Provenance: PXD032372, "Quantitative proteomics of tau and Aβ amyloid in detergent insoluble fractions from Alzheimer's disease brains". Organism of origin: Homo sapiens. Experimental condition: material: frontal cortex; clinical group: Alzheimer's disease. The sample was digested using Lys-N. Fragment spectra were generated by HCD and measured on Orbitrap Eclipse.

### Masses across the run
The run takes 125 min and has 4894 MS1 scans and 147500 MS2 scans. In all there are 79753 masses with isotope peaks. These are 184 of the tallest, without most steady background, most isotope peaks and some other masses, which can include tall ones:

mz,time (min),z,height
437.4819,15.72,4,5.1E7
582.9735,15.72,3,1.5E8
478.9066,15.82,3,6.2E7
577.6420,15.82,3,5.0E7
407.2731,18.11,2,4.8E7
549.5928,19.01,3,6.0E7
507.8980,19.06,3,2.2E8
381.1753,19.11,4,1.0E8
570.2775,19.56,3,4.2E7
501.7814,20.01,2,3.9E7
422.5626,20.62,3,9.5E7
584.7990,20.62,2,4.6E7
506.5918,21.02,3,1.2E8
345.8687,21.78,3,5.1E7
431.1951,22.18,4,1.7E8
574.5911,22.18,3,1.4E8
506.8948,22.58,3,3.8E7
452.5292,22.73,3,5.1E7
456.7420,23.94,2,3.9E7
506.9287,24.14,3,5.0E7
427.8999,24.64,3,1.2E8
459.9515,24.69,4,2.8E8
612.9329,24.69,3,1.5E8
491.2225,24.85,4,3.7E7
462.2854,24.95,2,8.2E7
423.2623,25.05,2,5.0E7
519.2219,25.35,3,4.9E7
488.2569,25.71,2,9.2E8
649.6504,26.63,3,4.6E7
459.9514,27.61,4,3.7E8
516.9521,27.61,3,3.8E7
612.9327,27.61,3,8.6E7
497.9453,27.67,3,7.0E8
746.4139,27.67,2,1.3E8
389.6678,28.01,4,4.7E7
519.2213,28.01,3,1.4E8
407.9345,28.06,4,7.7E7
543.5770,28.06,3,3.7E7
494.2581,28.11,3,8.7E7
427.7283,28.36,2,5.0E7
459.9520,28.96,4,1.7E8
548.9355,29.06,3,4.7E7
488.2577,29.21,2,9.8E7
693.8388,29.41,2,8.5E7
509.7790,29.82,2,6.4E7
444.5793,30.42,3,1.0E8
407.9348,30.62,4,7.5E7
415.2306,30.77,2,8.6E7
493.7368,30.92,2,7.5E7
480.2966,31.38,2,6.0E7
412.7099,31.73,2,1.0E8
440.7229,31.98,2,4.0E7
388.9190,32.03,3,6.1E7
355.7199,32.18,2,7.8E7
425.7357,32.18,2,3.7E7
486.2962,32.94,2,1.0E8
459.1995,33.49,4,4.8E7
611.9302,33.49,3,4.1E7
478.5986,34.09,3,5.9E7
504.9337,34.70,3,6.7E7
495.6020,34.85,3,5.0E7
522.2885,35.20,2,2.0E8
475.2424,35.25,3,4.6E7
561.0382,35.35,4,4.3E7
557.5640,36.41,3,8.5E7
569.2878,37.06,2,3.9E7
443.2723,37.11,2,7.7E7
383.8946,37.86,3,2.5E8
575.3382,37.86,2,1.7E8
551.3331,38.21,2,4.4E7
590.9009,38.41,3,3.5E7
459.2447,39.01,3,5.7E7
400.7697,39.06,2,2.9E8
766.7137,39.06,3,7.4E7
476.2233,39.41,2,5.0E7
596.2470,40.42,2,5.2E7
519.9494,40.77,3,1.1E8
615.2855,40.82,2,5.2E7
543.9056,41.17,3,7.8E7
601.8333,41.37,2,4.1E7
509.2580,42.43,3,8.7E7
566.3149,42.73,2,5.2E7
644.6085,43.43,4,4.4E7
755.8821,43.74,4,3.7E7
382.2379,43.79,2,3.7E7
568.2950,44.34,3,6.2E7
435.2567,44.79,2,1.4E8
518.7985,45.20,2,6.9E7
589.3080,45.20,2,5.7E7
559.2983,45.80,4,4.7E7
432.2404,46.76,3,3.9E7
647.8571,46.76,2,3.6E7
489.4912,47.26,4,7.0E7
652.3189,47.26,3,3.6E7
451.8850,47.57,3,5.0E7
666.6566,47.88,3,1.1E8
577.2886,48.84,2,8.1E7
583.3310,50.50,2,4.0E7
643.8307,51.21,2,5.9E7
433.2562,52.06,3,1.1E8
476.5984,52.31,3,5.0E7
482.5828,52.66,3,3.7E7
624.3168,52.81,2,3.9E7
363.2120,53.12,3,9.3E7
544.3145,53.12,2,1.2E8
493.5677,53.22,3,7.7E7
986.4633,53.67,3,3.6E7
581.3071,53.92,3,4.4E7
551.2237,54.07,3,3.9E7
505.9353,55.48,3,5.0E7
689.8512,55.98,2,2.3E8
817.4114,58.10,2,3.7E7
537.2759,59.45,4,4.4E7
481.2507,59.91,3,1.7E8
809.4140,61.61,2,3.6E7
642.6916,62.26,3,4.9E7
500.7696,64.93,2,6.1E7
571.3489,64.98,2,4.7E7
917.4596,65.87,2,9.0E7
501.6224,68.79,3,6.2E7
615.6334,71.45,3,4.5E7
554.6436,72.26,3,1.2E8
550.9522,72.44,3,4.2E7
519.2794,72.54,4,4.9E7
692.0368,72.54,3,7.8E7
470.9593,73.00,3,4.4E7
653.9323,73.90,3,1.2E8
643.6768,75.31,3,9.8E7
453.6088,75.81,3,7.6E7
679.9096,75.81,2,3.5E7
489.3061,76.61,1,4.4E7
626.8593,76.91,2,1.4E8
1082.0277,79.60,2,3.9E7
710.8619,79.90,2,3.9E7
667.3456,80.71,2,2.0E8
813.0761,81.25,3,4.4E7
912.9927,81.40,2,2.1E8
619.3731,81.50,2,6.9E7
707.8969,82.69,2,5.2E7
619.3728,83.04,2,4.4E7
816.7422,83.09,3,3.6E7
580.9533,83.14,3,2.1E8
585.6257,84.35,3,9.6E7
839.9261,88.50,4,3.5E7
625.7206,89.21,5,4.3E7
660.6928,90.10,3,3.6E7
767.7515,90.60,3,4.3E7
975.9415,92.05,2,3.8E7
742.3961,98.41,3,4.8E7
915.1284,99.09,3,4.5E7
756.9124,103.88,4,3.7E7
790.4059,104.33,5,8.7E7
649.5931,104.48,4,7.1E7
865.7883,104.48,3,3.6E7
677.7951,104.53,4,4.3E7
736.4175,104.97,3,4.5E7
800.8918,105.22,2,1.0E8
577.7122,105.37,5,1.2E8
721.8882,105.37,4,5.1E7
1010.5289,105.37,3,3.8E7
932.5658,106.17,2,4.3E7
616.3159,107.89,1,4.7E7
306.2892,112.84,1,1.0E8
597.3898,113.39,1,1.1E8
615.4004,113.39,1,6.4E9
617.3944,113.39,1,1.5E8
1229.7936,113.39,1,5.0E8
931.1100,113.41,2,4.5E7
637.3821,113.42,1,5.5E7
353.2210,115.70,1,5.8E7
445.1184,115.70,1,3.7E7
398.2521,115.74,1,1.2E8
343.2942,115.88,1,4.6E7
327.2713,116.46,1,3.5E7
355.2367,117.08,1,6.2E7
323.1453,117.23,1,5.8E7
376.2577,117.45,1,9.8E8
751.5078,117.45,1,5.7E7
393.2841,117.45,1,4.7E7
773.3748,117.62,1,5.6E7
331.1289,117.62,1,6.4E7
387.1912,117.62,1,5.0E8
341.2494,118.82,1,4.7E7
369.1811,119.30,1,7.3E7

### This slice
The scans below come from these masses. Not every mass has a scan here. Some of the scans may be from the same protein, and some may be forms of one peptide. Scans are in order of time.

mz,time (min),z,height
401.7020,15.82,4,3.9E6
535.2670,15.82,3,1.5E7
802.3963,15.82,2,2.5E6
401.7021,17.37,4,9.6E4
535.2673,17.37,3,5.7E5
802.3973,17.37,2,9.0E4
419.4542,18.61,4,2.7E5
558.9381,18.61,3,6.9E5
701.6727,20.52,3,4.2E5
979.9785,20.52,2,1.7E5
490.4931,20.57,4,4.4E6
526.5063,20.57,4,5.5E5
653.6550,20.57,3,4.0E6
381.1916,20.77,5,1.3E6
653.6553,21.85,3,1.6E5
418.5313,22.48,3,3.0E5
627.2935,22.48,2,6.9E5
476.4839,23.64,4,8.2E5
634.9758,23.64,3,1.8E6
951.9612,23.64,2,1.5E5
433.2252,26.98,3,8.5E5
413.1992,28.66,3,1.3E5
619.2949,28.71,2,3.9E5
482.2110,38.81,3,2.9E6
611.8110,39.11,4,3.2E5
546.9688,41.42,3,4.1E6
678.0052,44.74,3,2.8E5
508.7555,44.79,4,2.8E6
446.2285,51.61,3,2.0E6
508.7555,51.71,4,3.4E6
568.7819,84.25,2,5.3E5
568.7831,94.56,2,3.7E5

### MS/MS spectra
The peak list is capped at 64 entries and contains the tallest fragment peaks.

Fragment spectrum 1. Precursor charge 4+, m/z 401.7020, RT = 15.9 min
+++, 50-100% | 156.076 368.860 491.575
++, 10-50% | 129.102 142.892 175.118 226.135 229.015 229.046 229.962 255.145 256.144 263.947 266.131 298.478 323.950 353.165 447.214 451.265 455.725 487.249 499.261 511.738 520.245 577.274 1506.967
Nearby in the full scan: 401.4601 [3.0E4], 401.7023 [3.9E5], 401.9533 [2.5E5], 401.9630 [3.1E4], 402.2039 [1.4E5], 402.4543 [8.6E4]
Annotation:
| m/z | ion |
|---|---|
| 156.076 | y1 |
| 255.145 | y2 |
| 451.265 | y4 |
| 226.135 | y4²⁺ |
| 455.725 | b8²⁺ |
| 520.245 | b9²⁺ |
| 577.274 | b10²⁺ |
| 447.214 | b8-NH3²⁺ |
| 511.738 | b9-NH3²⁺ |
Match: KSHGRTQDENPVVH - good

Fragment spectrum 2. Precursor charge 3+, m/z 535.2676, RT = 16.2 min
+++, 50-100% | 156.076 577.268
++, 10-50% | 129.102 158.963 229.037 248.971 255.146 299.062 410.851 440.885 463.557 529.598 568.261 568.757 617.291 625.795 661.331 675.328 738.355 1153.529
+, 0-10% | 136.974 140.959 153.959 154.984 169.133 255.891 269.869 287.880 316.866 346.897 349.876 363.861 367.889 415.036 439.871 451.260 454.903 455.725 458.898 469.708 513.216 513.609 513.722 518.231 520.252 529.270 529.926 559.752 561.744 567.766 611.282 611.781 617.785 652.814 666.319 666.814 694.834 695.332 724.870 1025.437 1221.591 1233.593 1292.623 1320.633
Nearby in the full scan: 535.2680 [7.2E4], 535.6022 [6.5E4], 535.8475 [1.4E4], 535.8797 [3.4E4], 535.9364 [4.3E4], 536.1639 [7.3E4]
Same neutral mass as scan 1, in a different charge state and at about the same time. Recurring here: that scan's b8²⁺, b9²⁺, b10²⁺, y1, y2 and y4.
Annotation:
| m/z | ion |
|---|---|
| 156.076 | y1 |
| 255.146 | y2 |
| 451.260 | y4 |
| 694.834 | y12²⁺ |
| 463.557 | y12³⁺ |
| 738.355 | y13²⁺ |
| 455.725 | b8²⁺ |
| 520.252 | b9²⁺ |
| 1153.529 | b10 |
| 577.268 | b10²⁺ |
| 625.795 | b11²⁺ |
| 675.328 | b12²⁺ |
| 724.870 | b13²⁺ |
| 1233.593 | y11-H2O |
| 617.785 | y11-NH3²⁺ |
| 568.261 | b10-H2O²⁺ |
| 568.757 | b10-NH3²⁺ |
| 617.291 | b11-NH3²⁺ |
| 666.319 | b12-H2O²⁺ |
| 666.814 | b12-NH3²⁺ |
| 529.270 | parent-H2O³⁺ |
| 529.598 | parent-NH3³⁺ |
| 695.332 | y12²⁺ M+1 |
Match: KSHGRTQDENPVVH - firm

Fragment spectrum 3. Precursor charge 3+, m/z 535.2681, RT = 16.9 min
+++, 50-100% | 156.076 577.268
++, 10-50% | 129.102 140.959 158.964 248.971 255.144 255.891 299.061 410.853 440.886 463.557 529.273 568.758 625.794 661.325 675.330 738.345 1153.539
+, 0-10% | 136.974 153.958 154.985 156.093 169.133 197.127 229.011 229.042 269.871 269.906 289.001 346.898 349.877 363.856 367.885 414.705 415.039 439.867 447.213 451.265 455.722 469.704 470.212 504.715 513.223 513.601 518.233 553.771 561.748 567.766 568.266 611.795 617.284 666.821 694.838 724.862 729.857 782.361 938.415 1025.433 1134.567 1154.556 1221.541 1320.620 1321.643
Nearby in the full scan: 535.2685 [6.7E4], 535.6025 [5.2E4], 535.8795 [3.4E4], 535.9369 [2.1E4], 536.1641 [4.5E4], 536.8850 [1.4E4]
Same precursor as scan 2. Recurring here: that scan's b12²⁺, b13²⁺, y1, y2, y4, y12²⁺, y12³⁺ and y13²⁺.
Annotation:
| m/z | ion |
|---|---|
| 156.076 | y1 |
| 255.144 | y2 |
| 451.265 | y4 |
| 694.838 | y12²⁺ |
| 463.557 | y12³⁺ |
| 738.345 | y13²⁺ |
| 455.722 | b8²⁺ |
| 1153.539 | b10 |
| 577.268 | b10²⁺ |
| 625.794 | b11²⁺ |
| 675.330 | b12²⁺ |
| 724.862 | b13²⁺ |
| 447.213 | b8-NH3²⁺ |
| 568.266 | b10-H2O²⁺ |
| 568.758 | b10-NH3²⁺ |
| 617.284 | b11-NH3²⁺ |
| 666.821 | b12-NH3²⁺ |
| 529.273 | parent-H2O³⁺ |
| 169.133 | int. PV-CO |
| 197.127 | int. PV |
Match: KSHGRTQDENPVVH - firm

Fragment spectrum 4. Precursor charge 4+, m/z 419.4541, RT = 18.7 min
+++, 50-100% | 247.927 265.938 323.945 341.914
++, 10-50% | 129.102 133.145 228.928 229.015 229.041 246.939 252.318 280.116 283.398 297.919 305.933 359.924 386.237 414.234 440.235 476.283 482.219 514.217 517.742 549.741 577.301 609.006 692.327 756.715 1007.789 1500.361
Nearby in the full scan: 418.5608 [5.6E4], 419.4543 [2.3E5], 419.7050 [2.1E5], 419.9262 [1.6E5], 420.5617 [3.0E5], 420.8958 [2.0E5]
Annotation:
| m/z | ion |
|---|---|
| 440.235 | y4 |
| 577.301 | y5 |
| 692.327 | y6 |
| 514.217 | y9²⁺ |
| 549.741 | y10²⁺ |
| 476.283 | b4 |
| 482.219 | y9-CH4SO²⁺ |
| 517.742 | y10-CH4SO²⁺ |
Match: KYLATASTM(+15.99)DHARHG - good

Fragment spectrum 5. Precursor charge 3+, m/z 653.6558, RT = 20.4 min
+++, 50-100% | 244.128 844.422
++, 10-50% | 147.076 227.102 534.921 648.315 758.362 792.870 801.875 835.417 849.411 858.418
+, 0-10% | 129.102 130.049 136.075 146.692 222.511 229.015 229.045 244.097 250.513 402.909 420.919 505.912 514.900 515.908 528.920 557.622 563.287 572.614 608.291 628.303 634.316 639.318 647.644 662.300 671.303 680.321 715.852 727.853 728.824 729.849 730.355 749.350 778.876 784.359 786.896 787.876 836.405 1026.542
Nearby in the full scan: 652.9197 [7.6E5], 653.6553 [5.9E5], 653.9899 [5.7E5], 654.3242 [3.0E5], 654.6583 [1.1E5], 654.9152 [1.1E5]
Annotation:
| m/z | ion |
|---|---|
| 147.076 | y1 |
| 244.128 | y2 |
| 662.300 | b6 |
| 648.315 | b12²⁺ |
| 729.849 | b13²⁺ |
| 758.362 | b14²⁺ |
| 801.875 | b15²⁺ |
| 858.418 | b16²⁺ |
| 130.049 | y1-NH3 |
| 227.102 | y2-NH3 |
| 784.359 | y7-NH3 |
| 639.318 | b12-H2O²⁺ |
| 749.350 | b14-H2O²⁺ |
| 792.870 | b15-H2O²⁺ |
| 849.411 | b16-H2O²⁺ |
| 136.075 | imm Y |
| 730.355 | b13²⁺ M+1 |
Match: GKDSHHPARTAHYGSLPQ - fair or KD(+57.02)SHHPARTAHYGSLPQ - speculative or KDSH(+57.02)HPARTAHYGSLPQ - speculative or KDSHH(+57.02)PARTAHYGSLPQ - speculative

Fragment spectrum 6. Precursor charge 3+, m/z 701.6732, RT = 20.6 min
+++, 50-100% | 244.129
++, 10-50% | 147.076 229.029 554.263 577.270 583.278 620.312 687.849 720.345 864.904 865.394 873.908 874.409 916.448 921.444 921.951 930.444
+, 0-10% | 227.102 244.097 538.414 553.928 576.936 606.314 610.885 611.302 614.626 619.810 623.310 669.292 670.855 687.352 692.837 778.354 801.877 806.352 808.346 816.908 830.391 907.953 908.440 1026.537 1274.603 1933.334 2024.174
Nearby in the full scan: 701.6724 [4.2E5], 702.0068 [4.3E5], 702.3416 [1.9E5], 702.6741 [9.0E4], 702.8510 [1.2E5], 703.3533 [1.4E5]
Annotation:
| m/z | ion |
|---|---|
| 147.076 | y1 |
| 244.129 | y2 |
| 669.292 | b7 |
| 806.352 | b8 |
| 720.345 | b14²⁺ |
| 801.877 | b15²⁺ |
| 830.391 | b16²⁺ |
| 873.908 | b17²⁺ |
| 930.444 | b18²⁺ |
| 227.102 | y2-NH3 |
| 864.904 | b17-H2O²⁺ |
| 865.394 | b17-NH3²⁺ |
| 921.444 | b18-H2O²⁺ |
| 778.354 | a8 |
| 874.409 | b17²⁺ M+1 |
| 921.951 | b18-H2O²⁺ M+1 |
Match: GSGKDSHHPARTAHYGSLPQ - good

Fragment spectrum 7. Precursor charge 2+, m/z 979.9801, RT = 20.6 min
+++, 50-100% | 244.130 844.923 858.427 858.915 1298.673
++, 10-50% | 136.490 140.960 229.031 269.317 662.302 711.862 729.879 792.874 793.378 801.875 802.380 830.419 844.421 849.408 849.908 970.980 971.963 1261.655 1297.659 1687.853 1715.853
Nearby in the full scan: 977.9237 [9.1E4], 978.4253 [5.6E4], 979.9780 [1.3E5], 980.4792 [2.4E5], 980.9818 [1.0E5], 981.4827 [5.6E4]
Relative to scan 6, the neutral mass is about 144.05 Da lighter. Recurring here: scan 6's y2. Shifted by that mass, divided by the ion's charge: that scan's b8 to 662.302 (b6 here), b17²⁺ to 801.875 (b15²⁺ here), b18²⁺ to 858.427 (b16²⁺ here).
Annotation:
| m/z | ion |
|---|---|
| 244.130 | y2 |
| 1297.659 | y12 |
| 662.302 | b6 |
| 801.875 | b15²⁺ |
| 1715.853 | b16 |
| 858.427 | b16²⁺ |
| 792.874 | b15-H2O²⁺ |
| 793.378 | b15-NH3²⁺ |
| 849.408 | b16-H2O²⁺ |
| 849.908 | b16-NH3²⁺ |
| 1687.853 | a16 |
| 970.980 | parent-H2O²⁺ |
| 802.380 | b15²⁺ M+1 |
| 1298.673 | y12 M+1 |
Match: GKDSHHPARTAHYGSLPQ - tentative

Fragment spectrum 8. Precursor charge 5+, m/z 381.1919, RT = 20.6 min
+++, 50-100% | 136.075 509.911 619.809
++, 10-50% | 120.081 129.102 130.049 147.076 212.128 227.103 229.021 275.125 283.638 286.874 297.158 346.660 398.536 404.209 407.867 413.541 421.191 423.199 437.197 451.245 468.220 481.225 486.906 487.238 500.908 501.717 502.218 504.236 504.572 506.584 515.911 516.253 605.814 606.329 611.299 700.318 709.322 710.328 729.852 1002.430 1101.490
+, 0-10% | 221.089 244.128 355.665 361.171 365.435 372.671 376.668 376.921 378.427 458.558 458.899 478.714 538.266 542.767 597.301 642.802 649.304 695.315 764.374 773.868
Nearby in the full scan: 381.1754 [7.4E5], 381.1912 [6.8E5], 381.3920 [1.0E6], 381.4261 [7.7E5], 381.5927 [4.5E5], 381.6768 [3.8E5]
Compared with scan 6, the neutral mass is about 201.07 Da lighter. The peaks in common include that scan's y1. Shifted by that mass, divided by the ion's charge: scan 6's b7 to 468.220 (b4 here), b14²⁺ to 619.809 (b11²⁺ here), b16²⁺ to 729.852 (b13²⁺ here).
Annotation:
| m/z | ion |
|---|---|
| 147.076 | y1 |
| 487.238 | y9²⁺ |
| 244.128 | b2 |
| 468.220 | b4 |
| 619.809 | b11²⁺ |
| 413.541 | b11³⁺ |
| 729.852 | b13²⁺ |
| 486.906 | b13³⁺ |
| 515.911 | b14³⁺ |
| 130.049 | y1-NH3 |
| 227.103 | b2-NH3 |
| 542.767 | b10-NH3²⁺ |
| 611.299 | b11-NH3²⁺ |
| 136.075 | imm Y |
Match: KDSHHPARTAHYGSLPQ - good

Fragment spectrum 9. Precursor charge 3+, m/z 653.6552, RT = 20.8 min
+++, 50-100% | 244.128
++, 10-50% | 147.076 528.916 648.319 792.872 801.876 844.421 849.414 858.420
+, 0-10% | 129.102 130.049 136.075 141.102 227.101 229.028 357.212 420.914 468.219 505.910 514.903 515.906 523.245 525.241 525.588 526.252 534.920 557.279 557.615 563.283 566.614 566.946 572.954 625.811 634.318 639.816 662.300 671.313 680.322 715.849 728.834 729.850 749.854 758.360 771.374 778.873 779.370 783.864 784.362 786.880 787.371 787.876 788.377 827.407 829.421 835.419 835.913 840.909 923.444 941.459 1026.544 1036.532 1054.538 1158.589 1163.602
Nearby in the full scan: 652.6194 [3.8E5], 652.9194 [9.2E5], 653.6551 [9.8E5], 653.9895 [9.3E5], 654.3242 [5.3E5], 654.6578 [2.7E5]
Annotation:
| m/z | ion |
|---|---|
| 147.076 | y1 |
| 244.128 | y2 |
| 357.212 | y3 |
| 525.241 | b5 |
| 662.300 | b6 |
| 648.319 | b12²⁺ |
| 729.850 | b13²⁺ |
| 758.360 | b14²⁺ |
| 801.876 | b15²⁺ |
| 858.420 | b16²⁺ |
| 130.049 | y1-NH3 |
| 227.101 | y2-NH3 |
| 784.362 | y7-NH3 |
| 749.854 | b14-NH3²⁺ |
| 792.872 | b15-H2O²⁺ |
| 849.414 | b16-H2O²⁺ |
| 468.219 | int. KDSH |
| 136.075 | imm Y |
Match: GKDSHHPARTAHYGSLPQ - tentative or KDSH(+57.02)HPARTAHYGSLPQ - speculative or KDSHH(+57.02)PARTAHYGSLPQ - speculative or KD(+57.02)SHHPARTAHYGSLPQ - speculative

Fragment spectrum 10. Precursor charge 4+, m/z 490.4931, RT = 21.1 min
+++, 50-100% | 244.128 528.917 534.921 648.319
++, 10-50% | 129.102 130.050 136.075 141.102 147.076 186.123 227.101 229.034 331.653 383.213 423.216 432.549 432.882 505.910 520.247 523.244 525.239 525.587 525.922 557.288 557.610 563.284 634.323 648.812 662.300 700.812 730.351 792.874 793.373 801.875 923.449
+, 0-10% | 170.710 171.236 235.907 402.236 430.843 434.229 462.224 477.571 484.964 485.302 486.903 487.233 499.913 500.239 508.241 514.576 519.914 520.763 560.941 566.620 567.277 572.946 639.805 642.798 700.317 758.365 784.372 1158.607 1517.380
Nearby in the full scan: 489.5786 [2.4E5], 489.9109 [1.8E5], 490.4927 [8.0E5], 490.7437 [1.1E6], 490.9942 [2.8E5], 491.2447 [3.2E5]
Compared with scan 8, the neutral mass is about 57.02 Da heavier. Recurring here: that scan's y1. Shifted by that mass, divided by the ion's charge: scan 8's b4 to 525.239 (b5 here), b11²⁺ to 648.319 (b12²⁺ here), b11³⁺ to 432.549 (b12³⁺ here), b13²⁺ to 758.365 (b14²⁺ here), b13³⁺ to 505.910 (b14³⁺ here).
Annotation:
| m/z | ion |
|---|---|
| 147.076 | y1 |
| 244.128 | y2 |
| 186.123 | b2 |
| 525.239 | b5 |
| 662.300 | b6 |
| 331.653 | b6²⁺ |
| 648.319 | b12²⁺ |
| 432.549 | b12³⁺ |
| 486.903 | b13³⁺ |
| 758.365 | b14²⁺ |
| 505.910 | b14³⁺ |
| 801.875 | b15²⁺ |
| 534.921 | b15³⁺ |
| 130.050 | y1-NH3 |
| 227.101 | y2-NH3 |
| 639.805 | b12-NH3²⁺ |
| 792.874 | b15-H2O²⁺ |
| 136.075 | imm Y |
| 432.882 | b12³⁺ M+1 |
| 487.233 | b13³⁺ M+1 |
| 793.373 | b15-H2O²⁺ M+1 |
Match: GKDSHHPARTAHYGSLPQ - tentative or (+57.02)-KDSHHPARTAHYGSLPQ - speculative or KDSH(+57.02)HPARTAHYGSLPQ - speculative or KD(+57.02)SHHPARTAHYGSLPQ - speculative

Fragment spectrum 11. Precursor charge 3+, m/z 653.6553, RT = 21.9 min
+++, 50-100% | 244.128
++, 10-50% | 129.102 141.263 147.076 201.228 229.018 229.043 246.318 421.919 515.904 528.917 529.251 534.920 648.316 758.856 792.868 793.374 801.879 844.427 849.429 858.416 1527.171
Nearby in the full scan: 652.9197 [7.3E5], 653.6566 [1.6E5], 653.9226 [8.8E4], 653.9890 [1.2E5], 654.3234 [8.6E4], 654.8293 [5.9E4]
Annotation:
| m/z | ion |
|---|---|
| 147.076 | y1 |
| 244.128 | y2 |
| 648.316 | b12²⁺ |
| 801.879 | b15²⁺ |
| 858.416 | b16²⁺ |
| 792.868 | b15-H2O²⁺ |
| 793.374 | b15-NH3²⁺ |
| 849.429 | b16-H2O²⁺ |
Match: GKDSHHPARTAHYGSLPQ - speculative or KDSH(+57.02)HPARTAHYGSLPQ - speculative or KDSHH(+57.02)PARTAHYGSLPQ - speculative

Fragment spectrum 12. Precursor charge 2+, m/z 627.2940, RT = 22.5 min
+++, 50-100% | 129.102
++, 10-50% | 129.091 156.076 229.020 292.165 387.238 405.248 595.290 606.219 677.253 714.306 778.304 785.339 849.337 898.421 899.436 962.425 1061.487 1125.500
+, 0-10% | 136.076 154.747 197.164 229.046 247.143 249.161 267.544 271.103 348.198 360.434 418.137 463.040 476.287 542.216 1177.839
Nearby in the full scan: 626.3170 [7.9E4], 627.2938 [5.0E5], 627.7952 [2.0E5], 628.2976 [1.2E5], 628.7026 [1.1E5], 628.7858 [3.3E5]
Annotation:
| m/z | ion |
|---|---|
| 156.076 | y1 |
| 271.103 | y2 |
| 418.137 | y3 |
| 606.219 | y5 |
| 677.253 | y6 |
| 778.304 | y7 |
| 849.337 | y8 |
| 962.425 | y9 |
| 1125.500 | y10 |
| 292.165 | b2 |
| 405.248 | b3 |
| 476.287 | b4 |
| 542.216 | y5-CH4SO |
| 714.306 | y7-CH4SO |
| 785.339 | y8-CH4SO |
| 898.421 | y9-CH4SO |
| 1061.487 | y10-CH4SO |
| 387.238 | b3-H2O |
| 595.290 | parent-CH4SO²⁺ |
| 136.076 | imm Y |
Match: KYLATASTM(+15.99)DH - firm

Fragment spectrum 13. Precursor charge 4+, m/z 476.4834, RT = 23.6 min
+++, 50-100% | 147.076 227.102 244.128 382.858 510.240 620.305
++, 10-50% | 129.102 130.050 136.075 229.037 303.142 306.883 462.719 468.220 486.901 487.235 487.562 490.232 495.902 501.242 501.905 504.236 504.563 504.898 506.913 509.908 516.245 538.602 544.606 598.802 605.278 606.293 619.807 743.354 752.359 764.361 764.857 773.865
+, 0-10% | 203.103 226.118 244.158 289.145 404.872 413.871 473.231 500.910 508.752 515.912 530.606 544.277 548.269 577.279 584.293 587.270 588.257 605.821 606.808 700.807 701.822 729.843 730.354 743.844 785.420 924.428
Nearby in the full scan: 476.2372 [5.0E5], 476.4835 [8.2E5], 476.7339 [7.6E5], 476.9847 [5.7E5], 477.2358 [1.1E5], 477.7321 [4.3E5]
Compared with scan 8, the neutral mass is about 0.98 Da heavier. The peaks in common include scan 8's b2, b4, y1 and y9²⁺. Moved by the same mass, divided by the ion's charge: scan 8's b11²⁺ to 620.305, b11³⁺ to 413.871, b13²⁺ to 730.354.
Annotation:
| m/z | ion |
|---|---|
| 147.076 | y1 |
| 487.235 | y9²⁺ |
| 244.128 | b2 |
| 468.220 | b4 |
| 605.278 | b5 |
| 303.142 | b5²⁺ |
| 516.245 | b9²⁺ |
| 620.305 | b11²⁺ |
| 413.871 | b11³⁺ |
| 701.822 | b12²⁺ |
| 730.354 | b13²⁺ |
| 773.865 | b14²⁺ |
| 130.050 | y1-NH3 |
| 226.118 | b2-H2O |
| 227.102 | b2-NH3 |
| 587.270 | b5-H2O |
| 588.257 | b5-NH3 |
| 764.857 | b14-H2O²⁺ |
| 577.279 | a5 |
| 136.075 | imm Y |
Match: KDSHHPAR(+0.98)TAHYGSLPQ - good

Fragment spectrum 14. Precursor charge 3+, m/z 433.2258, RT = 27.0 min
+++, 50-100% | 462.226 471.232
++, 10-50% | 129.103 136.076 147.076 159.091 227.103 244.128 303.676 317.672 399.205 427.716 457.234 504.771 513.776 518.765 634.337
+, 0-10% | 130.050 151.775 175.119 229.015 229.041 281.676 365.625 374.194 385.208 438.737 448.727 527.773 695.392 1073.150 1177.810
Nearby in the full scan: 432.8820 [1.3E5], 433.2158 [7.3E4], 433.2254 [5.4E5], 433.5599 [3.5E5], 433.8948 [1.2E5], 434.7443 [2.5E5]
Compared with scan 8, this peptide measures about 604.27 Da lighter. Shared peaks include that scan's y1. Shifted by that mass, divided by the ion's charge: that scan's b11²⁺ to 317.672 (b6²⁺ here), b13²⁺ to 427.716 (b8²⁺ here).
Annotation:
| m/z | ion |
|---|---|
| 147.076 | y1 |
| 244.128 | y2 |
| 634.337 | b6 |
| 317.672 | b6²⁺ |
| 399.205 | b7²⁺ |
| 427.716 | b8²⁺ |
| 471.232 | b9²⁺ |
| 527.773 | b10²⁺ |
| 130.050 | y1-NH3 |
| 227.103 | y2-NH3 |
| 462.226 | b9-H2O²⁺ |
| 518.765 | b10-H2O²⁺ |
| 136.076 | imm Y |
Match: PARTAHYGSLPQ - firm

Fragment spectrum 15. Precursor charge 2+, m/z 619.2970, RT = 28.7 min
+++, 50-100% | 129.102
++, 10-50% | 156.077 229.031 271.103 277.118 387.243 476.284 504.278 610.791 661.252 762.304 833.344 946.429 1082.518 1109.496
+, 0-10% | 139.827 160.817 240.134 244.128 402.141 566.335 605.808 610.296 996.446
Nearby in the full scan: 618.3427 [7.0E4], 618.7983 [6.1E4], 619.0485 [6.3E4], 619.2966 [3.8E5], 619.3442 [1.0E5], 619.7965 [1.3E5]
Relative to scan 12, the neutral mass is about 15.99 Da lighter. Recurring here: scan 12's b4, y1 and y2. Shifted by that mass: scan 12's y3 to 402.141, y6 to 661.252, y7 to 762.304, y8 to 833.344, y9 to 946.429.
Annotation:
| m/z | ion |
|---|---|
| 156.077 | y1 |
| 271.103 | y2 |
| 402.141 | y3 |
| 661.252 | y6 |
| 762.304 | y7 |
| 833.344 | y8 |
| 946.429 | y9 |
| 1109.496 | y10 |
| 476.284 | b4 |
| 1082.518 | b10 |
| 387.243 | b3-H2O |
| 610.296 | parent-H2O²⁺ |
| 610.791 | parent-NH3²⁺ |
| 244.128 | int. ATA |
Match: KYLATASTMDH - firm

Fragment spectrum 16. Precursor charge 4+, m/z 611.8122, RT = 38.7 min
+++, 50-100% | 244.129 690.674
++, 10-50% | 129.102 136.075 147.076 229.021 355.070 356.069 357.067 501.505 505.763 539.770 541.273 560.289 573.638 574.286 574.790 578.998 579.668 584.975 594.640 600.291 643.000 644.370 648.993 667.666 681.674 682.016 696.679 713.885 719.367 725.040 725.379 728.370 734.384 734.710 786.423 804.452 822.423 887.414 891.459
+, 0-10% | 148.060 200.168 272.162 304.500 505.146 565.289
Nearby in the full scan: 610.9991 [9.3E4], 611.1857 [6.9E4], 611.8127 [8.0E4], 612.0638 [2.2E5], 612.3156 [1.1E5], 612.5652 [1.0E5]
Annotation:
| m/z | ion |
|---|---|
| 147.076 | y1 |
| 244.129 | y2 |
| 565.289 | y10²⁺ |
| 887.414 | y16²⁺ |
| 786.423 | b7 |
| 505.763 | b9²⁺ |
| 574.286 | b10²⁺ |
| 822.423 | b15²⁺ |
| 667.666 | b18³⁺ |
| 696.679 | b19³⁺ |
| 734.384 | b20³⁺ |
| 136.075 | imm Y |
| 574.790 | b10²⁺ M+1 |
Match: KRGSGK(+57.02)DSHHPARTAHYGSLPQ - speculative or KRGSGKD(+57.02)SHHPARTAHYGSLPQ - speculative or KRGSGKDSH(+57.02)HPARTAHYGSLPQ - speculative

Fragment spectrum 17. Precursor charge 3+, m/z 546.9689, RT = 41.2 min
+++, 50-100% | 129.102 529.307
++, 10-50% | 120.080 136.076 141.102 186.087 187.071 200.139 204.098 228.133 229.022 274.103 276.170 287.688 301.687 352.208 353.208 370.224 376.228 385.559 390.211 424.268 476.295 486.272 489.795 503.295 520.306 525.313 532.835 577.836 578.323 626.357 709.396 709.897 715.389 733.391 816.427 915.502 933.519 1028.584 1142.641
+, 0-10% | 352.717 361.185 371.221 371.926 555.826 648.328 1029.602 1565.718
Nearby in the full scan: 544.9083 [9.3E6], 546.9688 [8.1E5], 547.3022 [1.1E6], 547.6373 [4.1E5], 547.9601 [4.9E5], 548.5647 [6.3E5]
Annotation:
| m/z | ion |
|---|---|
| 204.098 | y2 |
| 276.170 | b2 |
| 390.211 | b3 |
| 503.295 | b4 |
| 301.687 | b5²⁺ |
| 352.208 | b6²⁺ |
| 529.307 | b9²⁺ |
| 577.836 | b10²⁺ |
| 626.357 | b11²⁺ |
| 186.087 | y2-H2O |
| 187.071 | y2-NH3 |
| 274.103 | y3-NH3 |
| 486.272 | b4-NH3 |
| 520.306 | b9-H2O²⁺ |
| 709.396 | b13-H2O²⁺ |
| 709.897 | b13-NH3²⁺ |
| 120.080 | imm F |
Match: FKNIVTPRTPPPSQG - firm

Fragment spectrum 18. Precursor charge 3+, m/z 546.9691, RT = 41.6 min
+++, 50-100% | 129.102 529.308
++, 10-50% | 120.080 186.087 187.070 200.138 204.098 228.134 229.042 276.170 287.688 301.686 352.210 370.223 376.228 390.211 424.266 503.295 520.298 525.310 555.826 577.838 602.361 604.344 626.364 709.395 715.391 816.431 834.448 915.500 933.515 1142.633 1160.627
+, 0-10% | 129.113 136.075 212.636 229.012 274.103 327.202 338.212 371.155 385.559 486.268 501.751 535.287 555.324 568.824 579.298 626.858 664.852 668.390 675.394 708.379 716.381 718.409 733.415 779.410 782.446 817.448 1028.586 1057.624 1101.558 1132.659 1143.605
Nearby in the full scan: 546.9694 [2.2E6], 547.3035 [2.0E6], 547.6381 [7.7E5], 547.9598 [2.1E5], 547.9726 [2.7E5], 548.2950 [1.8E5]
The same precursor as scan 17 and at about the same time. The peaks in common include that scan's b3, b4, b5²⁺, b6²⁺, b9²⁺, b10²⁺, b11²⁺ and y2.
Annotation:
| m/z | ion |
|---|---|
| 204.098 | y2 |
| 276.170 | b2 |
| 390.211 | b3 |
| 503.295 | b4 |
| 602.361 | b5 |
| 301.686 | b5²⁺ |
| 352.210 | b6²⁺ |
| 1057.624 | b9 |
| 529.308 | b9²⁺ |
| 577.838 | b10²⁺ |
| 626.364 | b11²⁺ |
| 718.409 | b13²⁺ |
| 782.446 | b14²⁺ |
| 186.087 | y2-H2O |
| 187.070 | y2-NH3 |
| 274.103 | y3-NH3 |
| 371.155 | y4-NH3 |
| 486.268 | b4-NH3 |
| 520.298 | b9-H2O²⁺ |
| 568.824 | b10-H2O²⁺ |
| 709.395 | b13-H2O²⁺ |
| 200.138 | int. NI-CO |
| 228.134 | int. NI |
| 327.202 | int. NIV |
| 120.080 | imm F |
| 129.113 | imm R |
Match: FKNIVTPRTPPPSQG - firm

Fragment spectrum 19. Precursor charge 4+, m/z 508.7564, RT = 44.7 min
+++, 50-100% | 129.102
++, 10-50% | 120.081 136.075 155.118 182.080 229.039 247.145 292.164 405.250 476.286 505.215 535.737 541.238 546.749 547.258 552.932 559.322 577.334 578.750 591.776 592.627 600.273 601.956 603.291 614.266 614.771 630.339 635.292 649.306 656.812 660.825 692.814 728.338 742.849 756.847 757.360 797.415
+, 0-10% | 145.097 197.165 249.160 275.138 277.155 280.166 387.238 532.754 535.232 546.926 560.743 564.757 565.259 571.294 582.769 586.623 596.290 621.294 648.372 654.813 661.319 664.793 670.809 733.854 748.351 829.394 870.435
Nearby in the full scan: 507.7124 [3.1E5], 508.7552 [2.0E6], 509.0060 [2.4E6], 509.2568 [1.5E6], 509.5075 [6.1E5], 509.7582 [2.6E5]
Relative to scan 4, the neutral mass is about 357.21 Da heavier. Recurring here: that scan's b4. Moved by the same mass, divided by the ion's charge: that scan's y9²⁺ to 692.814 (y12²⁺ here), y10²⁺ to 728.338 (y13²⁺ here).
Annotation:
| m/z | ion |
|---|---|
| 649.306 | y11²⁺ |
| 692.814 | y12²⁺ |
| 728.338 | y13²⁺ |
| 292.164 | b2 |
| 405.250 | b3 |
| 476.286 | b4 |
| 577.334 | b5 |
| 648.372 | b6 |
| 552.932 | b15³⁺ |
| 601.956 | b16³⁺ |
| 660.825 | y12-CH4SO²⁺ |
| 275.138 | b2-NH3 |
| 387.238 | b3-H2O |
| 559.322 | b5-H2O |
| 280.166 | b5-H2O²⁺ |
| 541.238 | b10-NH3²⁺ |
| 120.081 | imm F |
| 136.075 | imm Y |
Match: KYLATASTM(+15.99)DHARHGFLP - good

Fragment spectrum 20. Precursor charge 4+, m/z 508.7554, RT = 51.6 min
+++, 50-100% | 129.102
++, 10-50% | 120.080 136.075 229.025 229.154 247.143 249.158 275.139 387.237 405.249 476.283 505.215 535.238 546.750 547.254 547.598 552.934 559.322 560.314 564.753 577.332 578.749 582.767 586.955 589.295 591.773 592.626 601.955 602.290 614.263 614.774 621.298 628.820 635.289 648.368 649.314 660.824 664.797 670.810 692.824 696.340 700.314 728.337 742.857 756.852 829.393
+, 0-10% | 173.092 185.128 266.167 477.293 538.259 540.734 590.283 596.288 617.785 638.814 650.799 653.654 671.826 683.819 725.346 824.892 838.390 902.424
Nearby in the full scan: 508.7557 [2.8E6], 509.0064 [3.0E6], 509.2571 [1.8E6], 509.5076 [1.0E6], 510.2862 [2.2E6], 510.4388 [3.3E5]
Same precursor as scan 19, but 7 min later. Recurring here: that scan's b4, b5, b6, b15³⁺, b16³⁺, y11²⁺, y12²⁺ and y13²⁺.
Annotation:
| m/z | ion |
|---|---|
| 229.154 | y2 |
| 649.314 | y11²⁺ |
| 692.824 | y12²⁺ |
| 728.337 | y13²⁺ |
| 405.249 | b3 |
| 476.283 | b4 |
| 577.332 | b5 |
| 648.368 | b6 |
| 552.934 | b15³⁺ |
| 902.424 | b16²⁺ |
| 601.955 | b16³⁺ |
| 660.824 | y12-CH4SO²⁺ |
| 683.819 | y12-H2O²⁺ |
| 696.340 | y13-CH4SO²⁺ |
| 275.139 | b2-NH3 |
| 387.237 | b3-H2O |
| 559.322 | b5-H2O |
| 560.314 | b5-NH3 |
| 120.080 | imm F |
| 136.075 | imm Y |
| 602.290 | b16³⁺ M+1 |
Match: KYLATASTM(+15.99)DHARHGFLP - good

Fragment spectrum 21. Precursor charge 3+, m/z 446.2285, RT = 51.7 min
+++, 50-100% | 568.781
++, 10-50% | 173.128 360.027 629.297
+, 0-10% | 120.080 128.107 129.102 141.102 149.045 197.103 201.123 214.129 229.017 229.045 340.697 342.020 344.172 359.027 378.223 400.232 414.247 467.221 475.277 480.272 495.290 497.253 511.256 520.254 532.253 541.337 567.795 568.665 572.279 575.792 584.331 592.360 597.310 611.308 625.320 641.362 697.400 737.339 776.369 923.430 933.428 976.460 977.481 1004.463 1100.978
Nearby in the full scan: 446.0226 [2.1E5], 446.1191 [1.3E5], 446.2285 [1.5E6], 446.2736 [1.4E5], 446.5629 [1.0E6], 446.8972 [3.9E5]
Annotation:
| m/z | ion |
|---|---|
| 400.232 | y4 |
| 572.279 | y6 |
| 629.297 | y7 |
| 776.369 | y8 |
| 923.430 | y9 |
| 568.781 | y11²⁺ |
| 625.320 | y12²⁺ |
| 201.123 | b2 |
| 414.247 | b4 |
| 575.792 | b11²⁺ |
| 611.308 | b12²⁺ |
| 497.253 | y5-H2O |
| 173.128 | a2 |
| 214.129 | int. GR |
| 120.080 | imm F |
Match: SIGRFFGGDRGAP - firm

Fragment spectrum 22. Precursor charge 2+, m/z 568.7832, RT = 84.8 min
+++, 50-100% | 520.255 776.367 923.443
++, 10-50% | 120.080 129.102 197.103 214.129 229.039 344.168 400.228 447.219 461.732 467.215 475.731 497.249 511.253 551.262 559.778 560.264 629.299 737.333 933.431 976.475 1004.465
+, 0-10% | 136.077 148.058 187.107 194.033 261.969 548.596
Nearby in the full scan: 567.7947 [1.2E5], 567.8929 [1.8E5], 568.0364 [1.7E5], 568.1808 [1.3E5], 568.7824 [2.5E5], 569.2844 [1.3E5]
Relative to scan 21, this peptide measures about 200.11 Da lighter. The peaks in common include that scan's y4, y7, y8 and y9. Moved by the same mass, divided by the ion's charge: scan 21's b4 to 214.129 (b2 here), b11²⁺ to 475.731 (b9²⁺ here), b12²⁺ to 511.253 (b10²⁺ here).
Annotation:
| m/z | ion |
|---|---|
| 187.107 | y2 |
| 400.228 | y4 |
| 629.299 | y7 |
| 776.367 | y8 |
| 923.443 | y9 |
| 214.129 | b2 |
| 737.333 | b7 |
| 447.219 | b8²⁺ |
| 475.731 | b9²⁺ |
| 511.253 | b10²⁺ |
| 497.249 | y5-H2O |
| 197.103 | b2-NH3 |
| 344.168 | b3-NH3 |
| 933.431 | b9-NH3 |
| 467.215 | b9-NH3²⁺ |
| 1004.465 | b10-NH3 |
| 559.778 | parent-H2O²⁺ |
| 560.264 | parent-NH3²⁺ |
| 120.080 | imm F |
Match: GRFFGGDRGAP - firm

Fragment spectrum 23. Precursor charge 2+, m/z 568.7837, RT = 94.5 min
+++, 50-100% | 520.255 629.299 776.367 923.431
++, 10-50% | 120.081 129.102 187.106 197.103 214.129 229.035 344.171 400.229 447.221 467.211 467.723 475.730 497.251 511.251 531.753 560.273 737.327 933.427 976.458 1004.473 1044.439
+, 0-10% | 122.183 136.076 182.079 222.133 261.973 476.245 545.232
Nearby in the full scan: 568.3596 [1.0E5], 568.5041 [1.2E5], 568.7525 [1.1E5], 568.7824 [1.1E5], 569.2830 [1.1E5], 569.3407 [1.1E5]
The same precursor as scan 22, but 10 min later. The peaks in common include scan 22's b8²⁺, b9²⁺, b10²⁺, y2, y4, y7, y8 and y9.
Annotation:
| m/z | ion |
|---|---|
| 187.106 | y2 |
| 400.229 | y4 |
| 629.299 | y7 |
| 776.367 | y8 |
| 923.431 | y9 |
| 214.129 | b2 |
| 447.221 | b8²⁺ |
| 475.730 | b9²⁺ |
| 511.251 | b10²⁺ |
| 531.753 | y10-NH3²⁺ |
| 197.103 | b2-NH3 |
| 344.171 | b3-NH3 |
| 933.427 | b9-NH3 |
| 1004.473 | b10-NH3 |
| 560.273 | parent-NH3²⁺ |
| 120.081 | imm F |
Match: GRFFGGDRGAP - firm

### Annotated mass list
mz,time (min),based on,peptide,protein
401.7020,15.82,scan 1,KSHGRTQDENPVVH,MBP
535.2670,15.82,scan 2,KSHGRTQDENPVVH,MBP
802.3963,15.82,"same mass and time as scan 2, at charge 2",KSHGRTQDENPVVH,MBP
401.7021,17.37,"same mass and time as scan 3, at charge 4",KSHGRTQDENPVVH,MBP
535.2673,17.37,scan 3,KSHGRTQDENPVVH,MBP
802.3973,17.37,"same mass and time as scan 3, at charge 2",KSHGRTQDENPVVH,MBP
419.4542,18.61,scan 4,KYLATASTM(+15.99)DHARHG,MBP
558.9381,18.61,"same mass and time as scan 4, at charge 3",KYLATASTM(+15.99)DHARHG,MBP
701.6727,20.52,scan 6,GSGKDSHHPARTAHYGSLPQ,MBP
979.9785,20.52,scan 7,GKDSHHPARTAHYGSLPQ (uncertain),-
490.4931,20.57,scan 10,GKDSHHPARTAHYGSLPQ (uncertain),-
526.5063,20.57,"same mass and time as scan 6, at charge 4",GSGKDSHHPARTAHYGSLPQ,MBP
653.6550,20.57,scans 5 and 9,GKDSHHPARTAHYGSLPQ (uncertain),-
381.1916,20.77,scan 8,KDSHHPARTAHYGSLPQ,MBP
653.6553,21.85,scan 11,GKDSHHPARTAHYGSLPQ (only a guess),-
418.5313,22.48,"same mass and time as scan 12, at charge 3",KYLATASTM(+15.99)DH,MBP
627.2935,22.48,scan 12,KYLATASTM(+15.99)DH,MBP
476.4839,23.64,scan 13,KDSHHPAR(+0.98)TAHYGSLPQ,MBP
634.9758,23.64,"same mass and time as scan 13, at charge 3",KDSHHPAR(+0.98)TAHYGSLPQ,MBP
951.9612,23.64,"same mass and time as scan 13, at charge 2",KDSHHPAR(+0.98)TAHYGSLPQ,MBP
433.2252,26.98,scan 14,PARTAHYGSLPQ,MBP
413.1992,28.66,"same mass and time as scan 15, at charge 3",KYLATASTMDH,MBP
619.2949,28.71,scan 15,KYLATASTMDH,MBP
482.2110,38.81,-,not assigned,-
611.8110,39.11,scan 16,KRGSGK(+57.02)DSHHPARTAHYGSLPQ (only a guess),"MBP, if the peptide is right"
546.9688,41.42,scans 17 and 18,FKNIVTPRTPPPSQG,MBP
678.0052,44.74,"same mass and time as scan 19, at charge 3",KYLATASTM(+15.99)DHARHGFLP,MBP
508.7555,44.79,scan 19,KYLATASTM(+15.99)DHARHGFLP,MBP
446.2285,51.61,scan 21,SIGRFFGGDRGAP,MBP
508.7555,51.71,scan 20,KYLATASTM(+15.99)DHARHGFLP,MBP
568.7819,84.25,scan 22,GRFFGGDRGAP,MBP
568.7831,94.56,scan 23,GRFFGGDRGAP,MBP

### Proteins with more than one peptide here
- Scans 1, 2, 3, 4, 6, 8, 12, 13, 14, 15, 17, 18, 19, 20, 21, 22 and 23: 10 peptides of Myelin basic protein (MBP, P02686). These scans cover residues 147-164, 174-186, 189-222 and 224-238 of its 304 residues. Scan 16 may belong here too.